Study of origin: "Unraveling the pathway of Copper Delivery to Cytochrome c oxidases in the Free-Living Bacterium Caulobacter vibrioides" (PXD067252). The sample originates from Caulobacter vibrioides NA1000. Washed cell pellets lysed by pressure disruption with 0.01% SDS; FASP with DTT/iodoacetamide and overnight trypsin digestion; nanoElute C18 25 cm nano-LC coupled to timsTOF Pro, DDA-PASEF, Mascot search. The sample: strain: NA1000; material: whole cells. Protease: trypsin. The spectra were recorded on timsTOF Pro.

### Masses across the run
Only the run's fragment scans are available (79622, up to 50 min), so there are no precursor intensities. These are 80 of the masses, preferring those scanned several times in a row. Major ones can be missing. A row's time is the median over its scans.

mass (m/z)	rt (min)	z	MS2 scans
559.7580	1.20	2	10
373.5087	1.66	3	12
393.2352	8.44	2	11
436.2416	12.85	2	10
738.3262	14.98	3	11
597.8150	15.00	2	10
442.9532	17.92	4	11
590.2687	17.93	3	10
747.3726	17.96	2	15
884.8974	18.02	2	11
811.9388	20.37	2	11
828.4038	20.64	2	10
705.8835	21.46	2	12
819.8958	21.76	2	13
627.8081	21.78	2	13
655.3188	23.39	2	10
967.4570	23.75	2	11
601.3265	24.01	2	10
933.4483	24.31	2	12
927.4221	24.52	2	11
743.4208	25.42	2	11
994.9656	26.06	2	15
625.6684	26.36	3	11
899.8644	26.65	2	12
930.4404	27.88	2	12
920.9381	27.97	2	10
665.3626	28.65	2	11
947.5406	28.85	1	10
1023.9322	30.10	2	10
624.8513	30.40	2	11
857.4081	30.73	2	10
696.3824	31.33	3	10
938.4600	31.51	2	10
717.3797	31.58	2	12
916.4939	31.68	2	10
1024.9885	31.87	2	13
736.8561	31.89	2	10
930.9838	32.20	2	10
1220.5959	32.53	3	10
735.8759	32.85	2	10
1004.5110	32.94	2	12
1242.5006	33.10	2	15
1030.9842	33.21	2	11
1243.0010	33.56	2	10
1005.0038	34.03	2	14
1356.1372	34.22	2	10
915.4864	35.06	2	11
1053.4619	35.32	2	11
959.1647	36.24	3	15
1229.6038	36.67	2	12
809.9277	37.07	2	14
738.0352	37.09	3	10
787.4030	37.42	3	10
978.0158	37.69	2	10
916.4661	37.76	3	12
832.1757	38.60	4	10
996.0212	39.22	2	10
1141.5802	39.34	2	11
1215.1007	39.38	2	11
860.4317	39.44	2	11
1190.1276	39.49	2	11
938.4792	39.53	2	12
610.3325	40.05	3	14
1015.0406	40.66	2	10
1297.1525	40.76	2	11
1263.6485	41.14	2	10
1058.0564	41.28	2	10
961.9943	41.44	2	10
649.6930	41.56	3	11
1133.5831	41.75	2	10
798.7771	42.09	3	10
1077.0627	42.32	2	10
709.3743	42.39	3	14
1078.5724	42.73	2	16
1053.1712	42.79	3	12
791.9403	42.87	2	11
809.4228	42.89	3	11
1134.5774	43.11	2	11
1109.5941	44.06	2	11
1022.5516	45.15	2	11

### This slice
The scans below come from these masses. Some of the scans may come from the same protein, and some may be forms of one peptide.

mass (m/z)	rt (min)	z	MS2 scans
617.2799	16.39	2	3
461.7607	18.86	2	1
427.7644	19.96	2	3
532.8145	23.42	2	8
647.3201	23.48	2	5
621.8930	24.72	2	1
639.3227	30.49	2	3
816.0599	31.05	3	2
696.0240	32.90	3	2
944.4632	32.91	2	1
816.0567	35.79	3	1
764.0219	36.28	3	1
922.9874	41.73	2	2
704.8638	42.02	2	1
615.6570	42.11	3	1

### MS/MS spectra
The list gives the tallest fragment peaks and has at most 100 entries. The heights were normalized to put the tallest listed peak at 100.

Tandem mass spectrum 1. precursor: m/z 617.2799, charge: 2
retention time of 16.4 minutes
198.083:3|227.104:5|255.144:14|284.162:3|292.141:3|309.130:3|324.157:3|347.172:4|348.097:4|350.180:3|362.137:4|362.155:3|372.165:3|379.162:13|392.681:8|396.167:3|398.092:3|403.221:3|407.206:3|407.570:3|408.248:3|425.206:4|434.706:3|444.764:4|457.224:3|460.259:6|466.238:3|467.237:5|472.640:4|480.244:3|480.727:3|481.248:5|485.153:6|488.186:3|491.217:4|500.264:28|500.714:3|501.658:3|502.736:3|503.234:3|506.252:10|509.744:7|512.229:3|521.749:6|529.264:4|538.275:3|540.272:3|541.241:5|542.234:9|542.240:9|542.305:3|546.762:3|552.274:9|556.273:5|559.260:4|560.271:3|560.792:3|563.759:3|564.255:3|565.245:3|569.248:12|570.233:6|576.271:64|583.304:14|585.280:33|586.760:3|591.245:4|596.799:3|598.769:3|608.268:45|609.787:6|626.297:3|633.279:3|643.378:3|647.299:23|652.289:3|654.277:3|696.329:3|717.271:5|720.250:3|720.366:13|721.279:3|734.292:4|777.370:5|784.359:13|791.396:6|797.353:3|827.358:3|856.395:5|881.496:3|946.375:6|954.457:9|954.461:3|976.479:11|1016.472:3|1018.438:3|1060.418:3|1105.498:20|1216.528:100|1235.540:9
Possible peptides:
1. QSYAHM[Oxidation]PMPR: 0.99
From: Zn-dependent protease TldD (CCNA_03522, A0A0H3CDI5)
Fragment assignments: 255.14 = y2-NH3, 324.16 = y5²⁺, 362.14 = b3-NH3, 372.17 = internal YAH, 379.16 = b3, 392.68 = y6²⁺, 500.26 = y4, 569.25 = b5-H2O, 570.23 = b5-NH3, 583.30 = y5-CH4SO, 585.28 = prec-CH4SO²⁺, 608.27 = prec-H2O²⁺, 647.30 = y5, 717.27 = b6-NH3, 734.29 = b6, 784.36 = y6, 791.40 = y7-CH4SO, 954.46 = y8-CH4SO, 1105.50 = y9

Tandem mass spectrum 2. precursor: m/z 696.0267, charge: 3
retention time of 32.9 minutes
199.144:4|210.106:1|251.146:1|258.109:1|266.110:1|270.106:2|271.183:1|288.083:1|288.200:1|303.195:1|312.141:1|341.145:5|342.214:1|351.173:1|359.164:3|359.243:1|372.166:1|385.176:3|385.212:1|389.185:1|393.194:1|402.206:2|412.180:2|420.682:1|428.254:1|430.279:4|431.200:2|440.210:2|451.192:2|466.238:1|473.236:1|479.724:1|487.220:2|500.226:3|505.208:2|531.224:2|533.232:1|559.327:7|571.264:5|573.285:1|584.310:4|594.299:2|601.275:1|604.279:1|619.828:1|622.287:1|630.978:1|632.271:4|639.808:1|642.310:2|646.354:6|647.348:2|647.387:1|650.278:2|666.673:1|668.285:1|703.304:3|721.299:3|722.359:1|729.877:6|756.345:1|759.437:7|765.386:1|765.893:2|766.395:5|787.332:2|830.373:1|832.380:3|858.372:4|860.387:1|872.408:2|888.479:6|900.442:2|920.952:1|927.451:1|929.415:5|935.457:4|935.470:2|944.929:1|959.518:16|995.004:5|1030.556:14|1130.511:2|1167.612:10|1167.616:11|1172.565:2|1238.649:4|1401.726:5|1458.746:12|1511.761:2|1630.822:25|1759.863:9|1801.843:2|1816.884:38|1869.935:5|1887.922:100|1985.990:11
Possible peptides:
1. VVAGETAGYAHAAEISEAAIR: 0.99
From: Zn-dependent protease TldD (CCNA_03522, A0A0H3CDI5)
Fragment assignments: 199.14 = b2, 258.11 = internal AGE, 288.20 = y2, 342.21 = y3-NH3, 359.24 = y3, 372.17 = internal YAH, 430.28 = y4, 559.33 = y5, 584.31 = y11²⁺, 619.83 = y12²⁺, 646.35 = y6, 729.88 = y14²⁺, 759.44 = y7, 765.39 = y15²⁺, 765.89 = y15²⁺ iso1, 888.48 = y8, 900.44 = y18-NH3²⁺, 935.46 = y19-H2O²⁺, 959.52 = y9, 1030.56 = y10, 1167.61 = y11, 1238.65 = y12, 1401.73 = y13, 1458.75 = y14, 1511.76 = y15-H2O, 1630.82 = y16, 1759.86 = y17, 1816.88 = y18, 1887.92 = y19

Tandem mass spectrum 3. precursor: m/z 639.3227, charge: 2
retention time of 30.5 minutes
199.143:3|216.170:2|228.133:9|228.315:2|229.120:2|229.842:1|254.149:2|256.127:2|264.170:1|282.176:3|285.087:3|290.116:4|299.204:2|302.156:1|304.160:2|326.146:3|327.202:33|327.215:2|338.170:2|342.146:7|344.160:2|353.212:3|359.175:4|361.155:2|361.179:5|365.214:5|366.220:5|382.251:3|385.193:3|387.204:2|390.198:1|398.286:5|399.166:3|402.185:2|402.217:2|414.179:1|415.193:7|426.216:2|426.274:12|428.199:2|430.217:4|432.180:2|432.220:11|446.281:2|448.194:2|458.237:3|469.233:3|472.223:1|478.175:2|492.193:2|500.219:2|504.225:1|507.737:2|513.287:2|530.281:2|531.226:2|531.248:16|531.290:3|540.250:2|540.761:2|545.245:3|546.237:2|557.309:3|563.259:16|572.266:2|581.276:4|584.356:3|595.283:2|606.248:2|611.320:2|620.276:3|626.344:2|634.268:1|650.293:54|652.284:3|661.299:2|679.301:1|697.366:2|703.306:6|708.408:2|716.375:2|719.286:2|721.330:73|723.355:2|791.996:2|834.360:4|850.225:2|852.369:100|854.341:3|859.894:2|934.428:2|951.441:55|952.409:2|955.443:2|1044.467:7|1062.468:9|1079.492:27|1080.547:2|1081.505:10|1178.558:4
Possible peptides:
1. VVQVMASMAGER: 0.99
From: Zn-dependent protease TldD (CCNA_03522, A0A0H3CDI5)
Fragment assignments: 199.14 = b2, 228.13 = internal VQ, 290.12 = internal MAS, 299.20 = a3, 304.16 = y2, 327.20 = b3, 344.16 = y3-NH3, 359.18 = internal QVM, 361.16 = internal ASMA, 361.18 = y3, 415.19 = y4-NH3, 426.27 = b4, 432.22 = y4, 531.25 = y10-H2O²⁺, 540.25 = y10²⁺, 545.25 = y5-H2O, 546.24 = y5-NH3, 557.31 = b5, 563.26 = y5, 581.28 = y11-NH3²⁺, 611.32 = b6-NH3, 650.29 = y6, 697.37 = b7-H2O, 703.31 = y7-H2O, 721.33 = y7, 834.36 = y8-H2O, 852.37 = y8, 951.44 = y9, 1062.47 = y10-NH3, 1079.49 = y10, 1178.56 = y11

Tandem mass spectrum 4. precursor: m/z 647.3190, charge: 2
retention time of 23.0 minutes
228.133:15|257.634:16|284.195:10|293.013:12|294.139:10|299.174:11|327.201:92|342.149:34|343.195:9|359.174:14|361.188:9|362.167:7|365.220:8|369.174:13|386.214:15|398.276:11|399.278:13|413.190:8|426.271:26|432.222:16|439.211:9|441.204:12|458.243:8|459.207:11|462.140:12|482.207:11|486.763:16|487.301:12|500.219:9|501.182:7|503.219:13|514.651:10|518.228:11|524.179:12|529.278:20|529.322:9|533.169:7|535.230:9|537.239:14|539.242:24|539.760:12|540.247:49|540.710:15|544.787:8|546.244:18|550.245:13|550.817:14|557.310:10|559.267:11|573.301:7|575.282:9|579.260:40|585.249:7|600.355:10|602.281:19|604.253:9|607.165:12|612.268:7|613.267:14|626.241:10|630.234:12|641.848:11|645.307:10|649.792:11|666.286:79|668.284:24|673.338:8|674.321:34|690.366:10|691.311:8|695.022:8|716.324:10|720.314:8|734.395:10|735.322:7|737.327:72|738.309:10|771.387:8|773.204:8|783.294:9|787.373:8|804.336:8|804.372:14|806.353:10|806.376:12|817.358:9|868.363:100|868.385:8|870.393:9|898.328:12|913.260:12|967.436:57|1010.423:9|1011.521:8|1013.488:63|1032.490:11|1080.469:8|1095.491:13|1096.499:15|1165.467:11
Against scan 3, this peptide measures about 15.99 Da heavier. Shared peaks include scan 3's b3, b4, b5, y3 and y4. Moved by the same mass: scan 3's y5 to 579.26, y6 to 666.29, y7 to 737.33, y8 to 868.36, y9 to 967.44.
Possible peptides:
1. VVQVMASM[Oxidation]AGER: 0.99
From: Zn-dependent protease TldD (CCNA_03522, A0A0H3CDI5)
Fragment assignments: 327.20 = b3, 359.17 = internal QVM, 361.19 = y3, 398.28 = a4, 426.27 = b4, 432.22 = y4, 458.24 = internal VQVM, 539.24 = y10-H2O²⁺, 557.31 = b5, 579.26 = y5, 666.29 = y6, 737.33 = y7, 804.37 = y8-CH4SO, 868.36 = y8, 967.44 = y9, 1095.49 = y10, 1096.50 = y10 iso1

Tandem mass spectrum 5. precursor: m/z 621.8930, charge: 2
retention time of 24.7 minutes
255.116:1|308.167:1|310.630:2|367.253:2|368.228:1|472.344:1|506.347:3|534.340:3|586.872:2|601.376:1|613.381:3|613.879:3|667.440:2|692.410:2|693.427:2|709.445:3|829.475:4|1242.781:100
Possible peptides:
1. ALVIHPARPLR: 0.60
From: GTPase HflX (hflX, A0A0H3C7H6), if the peptide is right
Fragment assignments: 368.23 = y3-NH3, 506.35 = a5, 534.34 = b5, 613.38 = prec-NH3²⁺, 613.88 = prec-NH3²⁺ iso1, 692.41 = y6-NH3, 709.45 = y6, 829.48 = y7-NH3, 1242.78 = prec

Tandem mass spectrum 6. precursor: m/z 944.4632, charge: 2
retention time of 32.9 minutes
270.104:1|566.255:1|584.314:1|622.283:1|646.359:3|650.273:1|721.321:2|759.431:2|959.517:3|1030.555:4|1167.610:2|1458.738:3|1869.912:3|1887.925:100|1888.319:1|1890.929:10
Compared with scan 2, the neutral mass is about 198.15 Da lighter. Recurring here: that scan's y6, y7, y9, y10, y11, y11²⁺ and y14.
Possible peptides:
1. AGETAGYAHAAEISEAAIR: 0.90
From: Zn-dependent protease TldD (CCNA_03522, A0A0H3CDI5)
Fragment assignments: 584.31 = y11²⁺, 622.28 = a7, 646.36 = y6, 650.27 = b7, 721.32 = b8, 759.43 = y7, 959.52 = y9, 1030.56 = y10, 1167.61 = y11, 1458.74 = y14, 1887.93 = prec

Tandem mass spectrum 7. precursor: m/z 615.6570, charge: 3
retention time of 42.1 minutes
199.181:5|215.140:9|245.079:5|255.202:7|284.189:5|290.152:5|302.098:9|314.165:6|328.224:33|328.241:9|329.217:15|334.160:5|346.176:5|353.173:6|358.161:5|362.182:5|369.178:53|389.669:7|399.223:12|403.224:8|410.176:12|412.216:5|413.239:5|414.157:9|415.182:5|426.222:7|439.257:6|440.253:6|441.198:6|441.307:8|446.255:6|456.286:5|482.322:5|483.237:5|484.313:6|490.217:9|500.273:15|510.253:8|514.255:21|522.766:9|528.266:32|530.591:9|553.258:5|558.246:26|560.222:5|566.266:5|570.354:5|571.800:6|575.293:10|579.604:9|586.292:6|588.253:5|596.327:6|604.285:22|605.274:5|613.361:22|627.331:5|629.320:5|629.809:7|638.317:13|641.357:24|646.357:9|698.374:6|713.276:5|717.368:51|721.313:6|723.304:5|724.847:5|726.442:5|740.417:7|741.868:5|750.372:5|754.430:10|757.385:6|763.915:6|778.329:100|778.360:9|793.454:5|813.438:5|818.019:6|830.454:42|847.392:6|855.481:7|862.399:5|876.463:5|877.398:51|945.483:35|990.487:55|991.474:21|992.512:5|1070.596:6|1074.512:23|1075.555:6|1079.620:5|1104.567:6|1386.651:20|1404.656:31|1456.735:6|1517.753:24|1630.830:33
Possible peptides:
1. TILIEDGILVGYMHDR: 0.99
From: Zn-dependent protease TldD (CCNA_03522, A0A0H3CDI5)
Fragment assignments: 215.14 = b2, 302.10 = internal EDG, 328.22 = b3, 358.16 = internal IED, 389.67 = y6²⁺, 399.22 = internal DGIL, 410.18 = y3-NH3, 415.18 = internal IEDG, 441.31 = b4, 558.25 = y4, 570.35 = b5, 571.80 = y10-H2O²⁺, 629.81 = y11-NH3²⁺, 638.32 = y11²⁺, 721.31 = y5, 750.37 = y13-H2O²⁺, 778.33 = y6, 855.48 = b8, 877.40 = y7, 990.49 = y8, 1386.65 = y12-H2O, 1404.66 = y12, 1517.75 = y13, 1630.83 = y14
Likely co-fragmented peptide: GVEDLLDQWR, charge 2, m/z 615.81; its peaks: 514.26 = b5, 604.29 = y4, 717.37 = y5, 830.45 = y6, 945.48 = y7

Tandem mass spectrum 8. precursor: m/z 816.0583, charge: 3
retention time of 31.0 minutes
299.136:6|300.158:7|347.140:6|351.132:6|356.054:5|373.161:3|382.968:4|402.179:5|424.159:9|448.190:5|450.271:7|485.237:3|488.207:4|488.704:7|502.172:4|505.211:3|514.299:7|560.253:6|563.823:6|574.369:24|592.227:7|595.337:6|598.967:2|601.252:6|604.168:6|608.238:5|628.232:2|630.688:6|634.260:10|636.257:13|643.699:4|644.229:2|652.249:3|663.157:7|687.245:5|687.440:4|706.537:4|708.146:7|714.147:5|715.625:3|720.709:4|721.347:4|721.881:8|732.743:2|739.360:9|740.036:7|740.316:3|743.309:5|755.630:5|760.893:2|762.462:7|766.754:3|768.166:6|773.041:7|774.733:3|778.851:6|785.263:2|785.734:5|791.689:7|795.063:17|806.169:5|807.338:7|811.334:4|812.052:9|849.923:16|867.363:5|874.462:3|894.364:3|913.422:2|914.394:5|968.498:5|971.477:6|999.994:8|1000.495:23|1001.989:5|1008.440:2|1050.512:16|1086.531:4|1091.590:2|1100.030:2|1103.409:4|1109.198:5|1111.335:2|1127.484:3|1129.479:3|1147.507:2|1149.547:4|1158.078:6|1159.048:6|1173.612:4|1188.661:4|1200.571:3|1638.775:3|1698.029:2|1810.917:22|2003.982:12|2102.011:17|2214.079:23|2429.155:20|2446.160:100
Possible peptides:
1. MTNTGMLAGEHDPQEM[Oxidation]IASLKR: 0.90
From: Zn-dependent protease TldD (CCNA_03522, A0A0H3CDI5)
Fragment assignments: 347.14 = b3, 448.19 = b4, 505.21 = b5, 574.37 = y5, 636.26 = b6, 687.44 = y6, 971.48 = y17²⁺, 999.99 = y18²⁺, 1050.51 = y19²⁺, 1091.59 = y9, 1149.55 = y21-NH3²⁺, 1158.08 = y21²⁺, 1188.66 = y10, 1810.92 = y16, 2214.08 = y20, 2446.16 = prec

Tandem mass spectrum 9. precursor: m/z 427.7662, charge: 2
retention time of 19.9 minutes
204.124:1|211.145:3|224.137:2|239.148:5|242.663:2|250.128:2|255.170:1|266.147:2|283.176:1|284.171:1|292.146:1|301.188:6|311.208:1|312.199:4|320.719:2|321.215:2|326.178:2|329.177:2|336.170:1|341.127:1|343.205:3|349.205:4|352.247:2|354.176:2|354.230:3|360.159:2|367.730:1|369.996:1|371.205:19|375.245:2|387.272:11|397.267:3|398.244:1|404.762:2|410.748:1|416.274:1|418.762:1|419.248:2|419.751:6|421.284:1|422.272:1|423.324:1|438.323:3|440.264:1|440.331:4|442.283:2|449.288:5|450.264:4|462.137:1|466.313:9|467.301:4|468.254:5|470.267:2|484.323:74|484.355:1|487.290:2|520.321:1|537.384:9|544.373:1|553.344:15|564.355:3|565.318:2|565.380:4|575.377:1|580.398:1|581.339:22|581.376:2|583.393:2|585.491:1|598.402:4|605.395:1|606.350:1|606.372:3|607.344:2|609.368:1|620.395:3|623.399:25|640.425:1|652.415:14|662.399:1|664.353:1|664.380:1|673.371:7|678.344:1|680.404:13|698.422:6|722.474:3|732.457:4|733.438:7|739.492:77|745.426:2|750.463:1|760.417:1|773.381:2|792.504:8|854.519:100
Possible peptides:
1. DVRPLVR: 0.99
From: Zn-dependent protease TldD (CCNA_03522, A0A0H3CDI5)
Fragment assignments: 211.15 = internal PL, 242.66 = y4²⁺, 312.20 = y5-NH3²⁺, 320.72 = y5²⁺, 343.21 = a3, 354.18 = b3-NH3, 371.21 = b3, 387.27 = y3, 418.76 = prec-H2O²⁺, 419.25 = prec-NH3²⁺, 440.26 = a4, 466.31 = y4-H2O, 467.30 = y4-NH3, 468.25 = b4, 484.32 = y4, 553.34 = a5, 581.34 = b5, 623.40 = y5-NH3, 640.43 = y5, 652.42 = a6, 662.40 = b6-H2O, 680.40 = b6, 722.47 = y6-NH3, 739.49 = y6, 854.52 = prec

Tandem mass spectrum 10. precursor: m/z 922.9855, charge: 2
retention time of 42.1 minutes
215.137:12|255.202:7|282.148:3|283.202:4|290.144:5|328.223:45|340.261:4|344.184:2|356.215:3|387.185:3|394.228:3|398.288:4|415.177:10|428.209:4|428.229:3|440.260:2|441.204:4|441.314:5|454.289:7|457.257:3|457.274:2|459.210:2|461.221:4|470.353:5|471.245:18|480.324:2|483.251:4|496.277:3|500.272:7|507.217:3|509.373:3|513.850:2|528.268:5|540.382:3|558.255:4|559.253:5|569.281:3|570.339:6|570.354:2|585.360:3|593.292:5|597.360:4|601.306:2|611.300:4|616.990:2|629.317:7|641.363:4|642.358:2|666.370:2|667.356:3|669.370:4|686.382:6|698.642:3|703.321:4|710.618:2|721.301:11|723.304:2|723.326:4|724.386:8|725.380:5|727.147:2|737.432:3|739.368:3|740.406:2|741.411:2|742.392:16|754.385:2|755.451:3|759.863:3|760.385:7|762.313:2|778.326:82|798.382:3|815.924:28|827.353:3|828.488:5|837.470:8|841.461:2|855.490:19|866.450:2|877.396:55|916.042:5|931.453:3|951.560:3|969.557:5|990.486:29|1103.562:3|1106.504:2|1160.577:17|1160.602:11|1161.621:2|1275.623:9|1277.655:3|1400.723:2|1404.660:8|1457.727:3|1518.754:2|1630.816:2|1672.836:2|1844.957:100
The same neutral mass as scan 7, in a different charge state and at about the same time. Shared peaks include scan 7's b8, y4, y5, y6, y7, y8, y12 and y14.
Possible peptides:
1. TILIEDGILVGYMHDR: 0.99
From: Zn-dependent protease TldD (CCNA_03522, A0A0H3CDI5)
Fragment assignments: 215.14 = b2, 290.14 = y2, 328.22 = b3, 340.26 = internal ILI, 356.22 = internal LIE, 441.31 = b4, 471.25 = internal LIED, 558.26 = y4, 570.35 = b5, 629.32 = y11-H2O²⁺, 667.36 = b6-H2O, 721.30 = y5, 724.39 = b7-H2O, 742.39 = b7, 778.33 = y6, 815.92 = y14²⁺, 837.47 = b8-H2O, 855.49 = b8, 877.40 = y7, 990.49 = y8, 1103.56 = y9, 1160.58 = y10, 1275.62 = y11, 1400.72 = b13-H2O, 1404.66 = y12, 1630.82 = y14, 1844.96 = prec

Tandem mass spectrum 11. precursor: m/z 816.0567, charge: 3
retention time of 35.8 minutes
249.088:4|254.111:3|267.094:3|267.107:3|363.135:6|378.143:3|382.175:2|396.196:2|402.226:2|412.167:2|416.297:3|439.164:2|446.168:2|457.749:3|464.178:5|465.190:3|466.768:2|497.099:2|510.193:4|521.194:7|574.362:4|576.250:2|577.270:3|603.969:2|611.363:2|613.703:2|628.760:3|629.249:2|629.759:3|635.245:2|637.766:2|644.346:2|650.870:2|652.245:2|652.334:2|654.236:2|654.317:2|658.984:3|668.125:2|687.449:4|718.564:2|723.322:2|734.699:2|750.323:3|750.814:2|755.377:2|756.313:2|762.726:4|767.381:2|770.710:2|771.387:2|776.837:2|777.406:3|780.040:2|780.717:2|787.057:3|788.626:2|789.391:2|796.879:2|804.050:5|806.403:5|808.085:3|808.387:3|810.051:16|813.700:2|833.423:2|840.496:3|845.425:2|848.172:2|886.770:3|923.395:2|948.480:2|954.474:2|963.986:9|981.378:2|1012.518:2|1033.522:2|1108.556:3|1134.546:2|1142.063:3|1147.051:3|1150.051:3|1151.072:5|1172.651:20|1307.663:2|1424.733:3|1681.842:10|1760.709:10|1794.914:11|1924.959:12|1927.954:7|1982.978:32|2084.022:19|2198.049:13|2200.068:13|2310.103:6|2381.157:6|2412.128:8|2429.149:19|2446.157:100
Possible peptides:
1. M[Oxidation]TNTGMLAGEHDPQEMIASLKR: 0.99
From: Zn-dependent protease TldD (CCNA_03522, A0A0H3CDI5)
Fragment assignments: 249.09 = b2, 363.14 = b3, 416.30 = y3, 446.17 = b4-H2O, 464.18 = b4, 521.19 = b5, 574.36 = y5, 628.76 = b12-H2O²⁺, 629.25 = b12-NH3²⁺, 637.77 = b12²⁺, 644.35 = y11²⁺, 652.25 = b6, 687.45 = y6, 750.32 = b14²⁺, 810.05 = prec-H2O³⁺, 954.47 = y17-H2O²⁺, 1033.52 = y19-H2O²⁺, 1150.05 = y21²⁺, 1172.65 = y10, 1424.73 = y12, 1681.84 = y15, 1794.91 = y16, 1982.98 = y18, 2084.02 = y19, 2198.05 = y20, 2446.16 = prec

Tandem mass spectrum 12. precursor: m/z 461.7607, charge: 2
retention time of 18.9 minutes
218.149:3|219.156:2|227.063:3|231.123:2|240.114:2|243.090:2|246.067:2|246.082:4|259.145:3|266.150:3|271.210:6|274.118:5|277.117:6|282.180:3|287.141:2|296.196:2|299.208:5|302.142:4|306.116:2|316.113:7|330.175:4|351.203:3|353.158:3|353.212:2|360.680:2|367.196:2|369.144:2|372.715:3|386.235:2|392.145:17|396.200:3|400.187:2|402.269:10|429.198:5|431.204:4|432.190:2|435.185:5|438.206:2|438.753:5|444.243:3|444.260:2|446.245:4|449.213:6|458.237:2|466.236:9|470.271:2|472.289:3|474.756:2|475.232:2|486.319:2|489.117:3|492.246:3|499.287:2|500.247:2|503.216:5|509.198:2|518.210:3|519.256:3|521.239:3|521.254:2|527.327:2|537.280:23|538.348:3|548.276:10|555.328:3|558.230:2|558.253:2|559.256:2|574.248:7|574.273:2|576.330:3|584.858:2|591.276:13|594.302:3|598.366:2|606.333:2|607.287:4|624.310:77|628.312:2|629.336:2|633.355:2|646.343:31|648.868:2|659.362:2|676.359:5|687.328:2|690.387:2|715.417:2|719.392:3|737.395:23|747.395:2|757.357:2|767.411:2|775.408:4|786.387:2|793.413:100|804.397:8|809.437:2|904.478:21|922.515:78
Possible peptides:
1. KGISAFSGR: 0.95
From: Zn-dependent protease TldD (CCNA_03522, A0A0H3CDI5)
Fragment assignments: 271.21 = a3, 282.18 = b3-NH3, 299.21 = b3, 302.14 = y3-NH3, 386.24 = b4, 449.21 = y4-NH3, 466.24 = y4, 537.28 = y5, 607.29 = y6-NH3, 624.31 = y6, 719.39 = y7-H2O, 737.40 = y7, 922.52 = prec
Likely co-fragmented peptide: KFEDAIAK, charge 2, m/z 461.26; its peaks: 218.15 = y2, 402.27 = y4, 591.28 = b5, 646.34 = y6, 793.41 = y7

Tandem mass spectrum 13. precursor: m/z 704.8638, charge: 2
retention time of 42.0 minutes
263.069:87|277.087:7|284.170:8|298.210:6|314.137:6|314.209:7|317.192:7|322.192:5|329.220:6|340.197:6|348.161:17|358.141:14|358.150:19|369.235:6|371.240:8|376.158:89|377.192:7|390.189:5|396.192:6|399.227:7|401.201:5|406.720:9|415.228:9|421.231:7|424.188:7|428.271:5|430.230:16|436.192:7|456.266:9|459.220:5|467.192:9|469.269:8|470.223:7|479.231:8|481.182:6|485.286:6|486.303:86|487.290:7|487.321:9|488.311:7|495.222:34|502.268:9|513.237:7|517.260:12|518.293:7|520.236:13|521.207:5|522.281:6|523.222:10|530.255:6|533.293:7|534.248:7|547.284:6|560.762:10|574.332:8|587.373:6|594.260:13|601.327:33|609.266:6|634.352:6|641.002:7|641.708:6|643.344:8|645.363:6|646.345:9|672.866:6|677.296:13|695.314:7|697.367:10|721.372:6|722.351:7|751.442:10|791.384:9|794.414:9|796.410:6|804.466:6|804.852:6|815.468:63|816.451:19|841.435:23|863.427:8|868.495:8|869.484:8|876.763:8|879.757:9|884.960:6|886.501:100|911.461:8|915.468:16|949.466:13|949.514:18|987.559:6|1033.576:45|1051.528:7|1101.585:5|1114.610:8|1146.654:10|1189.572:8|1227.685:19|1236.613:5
Possible peptides:
1. DM[Oxidation]LFATLDPTLR: 0.99
From: GTPase HflX (hflX, A0A0H3C7H6)
Fragment assignments: 263.07 = b2, 314.14 = internal DPT, 348.16 = a3, 358.14 = b3-H2O, 371.24 = y3-H2O, 376.16 = b3, 399.23 = y7-H2O²⁺, 401.20 = internal ATLD, 469.27 = y4-NH3, 479.23 = internal M[Oxidation]LFA, 486.30 = y4, 523.22 = b4, 594.26 = b5, 601.33 = y5, 672.87 = prec-CH4SO²⁺, 677.30 = b6-H2O, 695.31 = b6, 815.47 = y7, 868.50 = y8-H2O, 869.48 = y8-NH3, 886.50 = y8, 1033.58 = y9, 1146.65 = y10

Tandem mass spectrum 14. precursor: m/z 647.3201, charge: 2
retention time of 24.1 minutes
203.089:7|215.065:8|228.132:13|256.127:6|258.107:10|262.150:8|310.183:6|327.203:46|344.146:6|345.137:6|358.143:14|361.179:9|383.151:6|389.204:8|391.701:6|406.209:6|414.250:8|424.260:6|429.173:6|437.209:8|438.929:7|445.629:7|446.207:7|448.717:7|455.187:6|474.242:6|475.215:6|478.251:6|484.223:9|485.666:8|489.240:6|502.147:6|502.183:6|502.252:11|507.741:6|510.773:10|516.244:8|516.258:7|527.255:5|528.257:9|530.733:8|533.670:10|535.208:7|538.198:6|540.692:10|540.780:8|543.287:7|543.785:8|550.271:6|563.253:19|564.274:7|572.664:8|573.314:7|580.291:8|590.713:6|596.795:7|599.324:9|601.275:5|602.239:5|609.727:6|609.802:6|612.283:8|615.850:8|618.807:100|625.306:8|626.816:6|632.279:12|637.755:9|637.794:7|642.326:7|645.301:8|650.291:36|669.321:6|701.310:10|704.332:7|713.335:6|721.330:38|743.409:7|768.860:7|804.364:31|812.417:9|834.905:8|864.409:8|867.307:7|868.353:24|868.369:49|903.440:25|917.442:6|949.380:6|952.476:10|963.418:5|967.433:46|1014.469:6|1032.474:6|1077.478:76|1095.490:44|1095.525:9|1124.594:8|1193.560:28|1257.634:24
Same precursor as scan 4. A modification may sit on another residue here, which would move the fragments between the two sites. Shared peaks include that scan's b3, y3, y8, y9 and y10.
Possible peptides:
1. VVQVM[Oxidation]ASMAGER: 0.99
From: Zn-dependent protease TldD (CCNA_03522, A0A0H3CDI5)
Fragment assignments: 258.11 = internal AGE, 327.20 = b3, 361.18 = y3, 446.21 = internal QVM[Oxidation]A, 475.22 = y9-H2O²⁺, 484.22 = y9²⁺, 563.25 = y5, 573.31 = b5, 632.28 = y6-H2O, 650.29 = y6, 721.33 = y7, 804.36 = y8-CH4SO, 868.37 = y8, 903.44 = y9-CH4SO, 967.43 = y9, 1077.48 = y10-H2O, 1095.49 = y10

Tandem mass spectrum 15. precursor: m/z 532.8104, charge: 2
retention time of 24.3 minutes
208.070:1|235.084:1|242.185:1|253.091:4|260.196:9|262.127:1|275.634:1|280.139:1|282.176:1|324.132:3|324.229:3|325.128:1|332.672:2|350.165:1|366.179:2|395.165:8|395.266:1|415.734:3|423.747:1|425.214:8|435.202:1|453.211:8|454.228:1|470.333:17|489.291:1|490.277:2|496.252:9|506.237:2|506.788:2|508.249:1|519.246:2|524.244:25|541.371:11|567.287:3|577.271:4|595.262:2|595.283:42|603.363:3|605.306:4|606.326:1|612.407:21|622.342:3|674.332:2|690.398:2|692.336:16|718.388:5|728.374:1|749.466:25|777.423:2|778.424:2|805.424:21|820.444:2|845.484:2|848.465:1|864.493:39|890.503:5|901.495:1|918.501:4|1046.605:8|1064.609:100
Possible peptides:
1. SIDHAAPILK: 0.99
From: GTPase HflX (hflX, A0A0H3C7H6)
Fragment assignments: 242.19 = y2-H2O, 253.09 = internal DH, 260.20 = y2, 280.14 = internal HAA, 324.13 = internal DHA, 324.23 = internal PIL, 366.18 = internal IDH, 395.17 = internal DHAA, 395.27 = internal APIL, 423.75 = y8-H2O²⁺, 425.21 = a4, 435.20 = b4-H2O, 453.21 = b4, 470.33 = y4, 489.29 = y9²⁺, 496.25 = a5, 506.24 = b5-H2O, 524.24 = b5, 541.37 = y5, 567.29 = a6, 577.27 = b6-H2O, 595.28 = b6, 612.41 = y6, 692.34 = b7, 749.47 = y7, 777.42 = a8, 805.42 = b8, 864.49 = y8, 890.50 = a9, 918.50 = b9, 1064.61 = prec

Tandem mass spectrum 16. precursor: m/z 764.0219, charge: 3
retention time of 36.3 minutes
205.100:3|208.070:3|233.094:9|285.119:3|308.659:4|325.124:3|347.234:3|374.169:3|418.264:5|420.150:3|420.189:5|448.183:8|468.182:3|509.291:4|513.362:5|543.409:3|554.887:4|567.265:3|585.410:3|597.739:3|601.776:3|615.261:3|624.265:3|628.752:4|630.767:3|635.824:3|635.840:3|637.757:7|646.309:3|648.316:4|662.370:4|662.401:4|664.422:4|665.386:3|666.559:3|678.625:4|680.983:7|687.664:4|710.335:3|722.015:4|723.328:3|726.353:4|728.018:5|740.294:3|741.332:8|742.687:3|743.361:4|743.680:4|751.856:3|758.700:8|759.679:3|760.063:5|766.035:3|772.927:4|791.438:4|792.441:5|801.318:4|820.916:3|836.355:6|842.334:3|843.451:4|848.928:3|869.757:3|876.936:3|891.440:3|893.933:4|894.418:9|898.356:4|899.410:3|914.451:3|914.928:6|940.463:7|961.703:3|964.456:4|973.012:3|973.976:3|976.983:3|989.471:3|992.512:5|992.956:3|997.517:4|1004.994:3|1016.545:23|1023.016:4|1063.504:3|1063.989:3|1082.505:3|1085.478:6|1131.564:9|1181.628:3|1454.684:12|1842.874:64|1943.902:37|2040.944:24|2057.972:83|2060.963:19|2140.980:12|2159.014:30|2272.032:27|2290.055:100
Compared with scan 11, the neutral mass is about 156.10 Da lighter. The peaks in common include that scan's b12²⁺. Moved by the same mass: scan 11's y5 to 418.26 (y4 here), y10 to 1016.55 (y9 here).
Possible peptides:
1. MTNTGM[Oxidation]LAGEHDPQEMIASLK: 0.98
From: Zn-dependent protease TldD (CCNA_03522, A0A0H3CDI5)
Fragment assignments: 205.10 = a2, 233.09 = b2, 347.23 = y3, 374.17 = internal TNTG, 418.26 = y4, 420.15 = internal NTGM[Oxidation], 420.19 = a4, 448.18 = b4, 628.75 = b12-H2O²⁺, 637.76 = b12²⁺, 662.40 = y6, 742.69 = prec-CH4SO³⁺, 791.44 = y7, 836.36 = b8, 1016.55 = y9, 1131.56 = y10, 1454.68 = y13, 1842.87 = y17, 1943.90 = y18, 2040.94 = y19-NH3, 2057.97 = y19, 2140.98 = y20-H2O, 2159.01 = y20, 2290.06 = prec

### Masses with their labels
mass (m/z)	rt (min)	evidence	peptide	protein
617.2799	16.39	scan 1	QSYAHM[Oxidation]PMPR	Zn-dependent protease TldD (A0A0H3CDI5)
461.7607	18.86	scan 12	KGISAFSGR	Zn-dependent protease TldD (A0A0H3CDI5)
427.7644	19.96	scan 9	DVRPLVR	Zn-dependent protease TldD (A0A0H3CDI5)
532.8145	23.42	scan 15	SIDHAAPILK	hflX
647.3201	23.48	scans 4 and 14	VVQVMASM[Oxidation]AGER	Zn-dependent protease TldD (A0A0H3CDI5)
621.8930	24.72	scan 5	ALVIHPARPLR (uncertain)	hflX, if the peptide is right
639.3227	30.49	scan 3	VVQVMASMAGER	Zn-dependent protease TldD (A0A0H3CDI5)
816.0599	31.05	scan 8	MTNTGMLAGEHDPQEM[Oxidation]IASLKR	Zn-dependent protease TldD (A0A0H3CDI5)
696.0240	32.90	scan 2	VVAGETAGYAHAAEISEAAIR	Zn-dependent protease TldD (A0A0H3CDI5)
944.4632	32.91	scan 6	AGETAGYAHAAEISEAAIR	Zn-dependent protease TldD (A0A0H3CDI5)
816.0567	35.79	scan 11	M[Oxidation]TNTGMLAGEHDPQEMIASLKR	Zn-dependent protease TldD (A0A0H3CDI5)
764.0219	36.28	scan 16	MTNTGM[Oxidation]LAGEHDPQEMIASLK	Zn-dependent protease TldD (A0A0H3CDI5)
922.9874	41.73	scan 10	TILIEDGILVGYMHDR	Zn-dependent protease TldD (A0A0H3CDI5)
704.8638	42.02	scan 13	DM[Oxidation]LFATLDPTLR	hflX
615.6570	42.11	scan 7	TILIEDGILVGYMHDR	Zn-dependent protease TldD (A0A0H3CDI5)

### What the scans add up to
- Scans 1, 2, 3, 4, 6, 7, 8, 9, 10, 11, 12, 14 and 16: 9 peptides of Zn-dependent protease TldD (CCNA_03522, A0A0H3CDI5). These scans cover residues 71-91, 152-163, 178-184, 272-280, 317-332 and 349-380 of its 478 residues.
- Scans 13 and 15: 2 peptides of GTPase HflX (hflX, A0A0H3C7H6). These scans cover residues 8-17 and 242-253 of its 446 residues. Scan 5 may belong here too.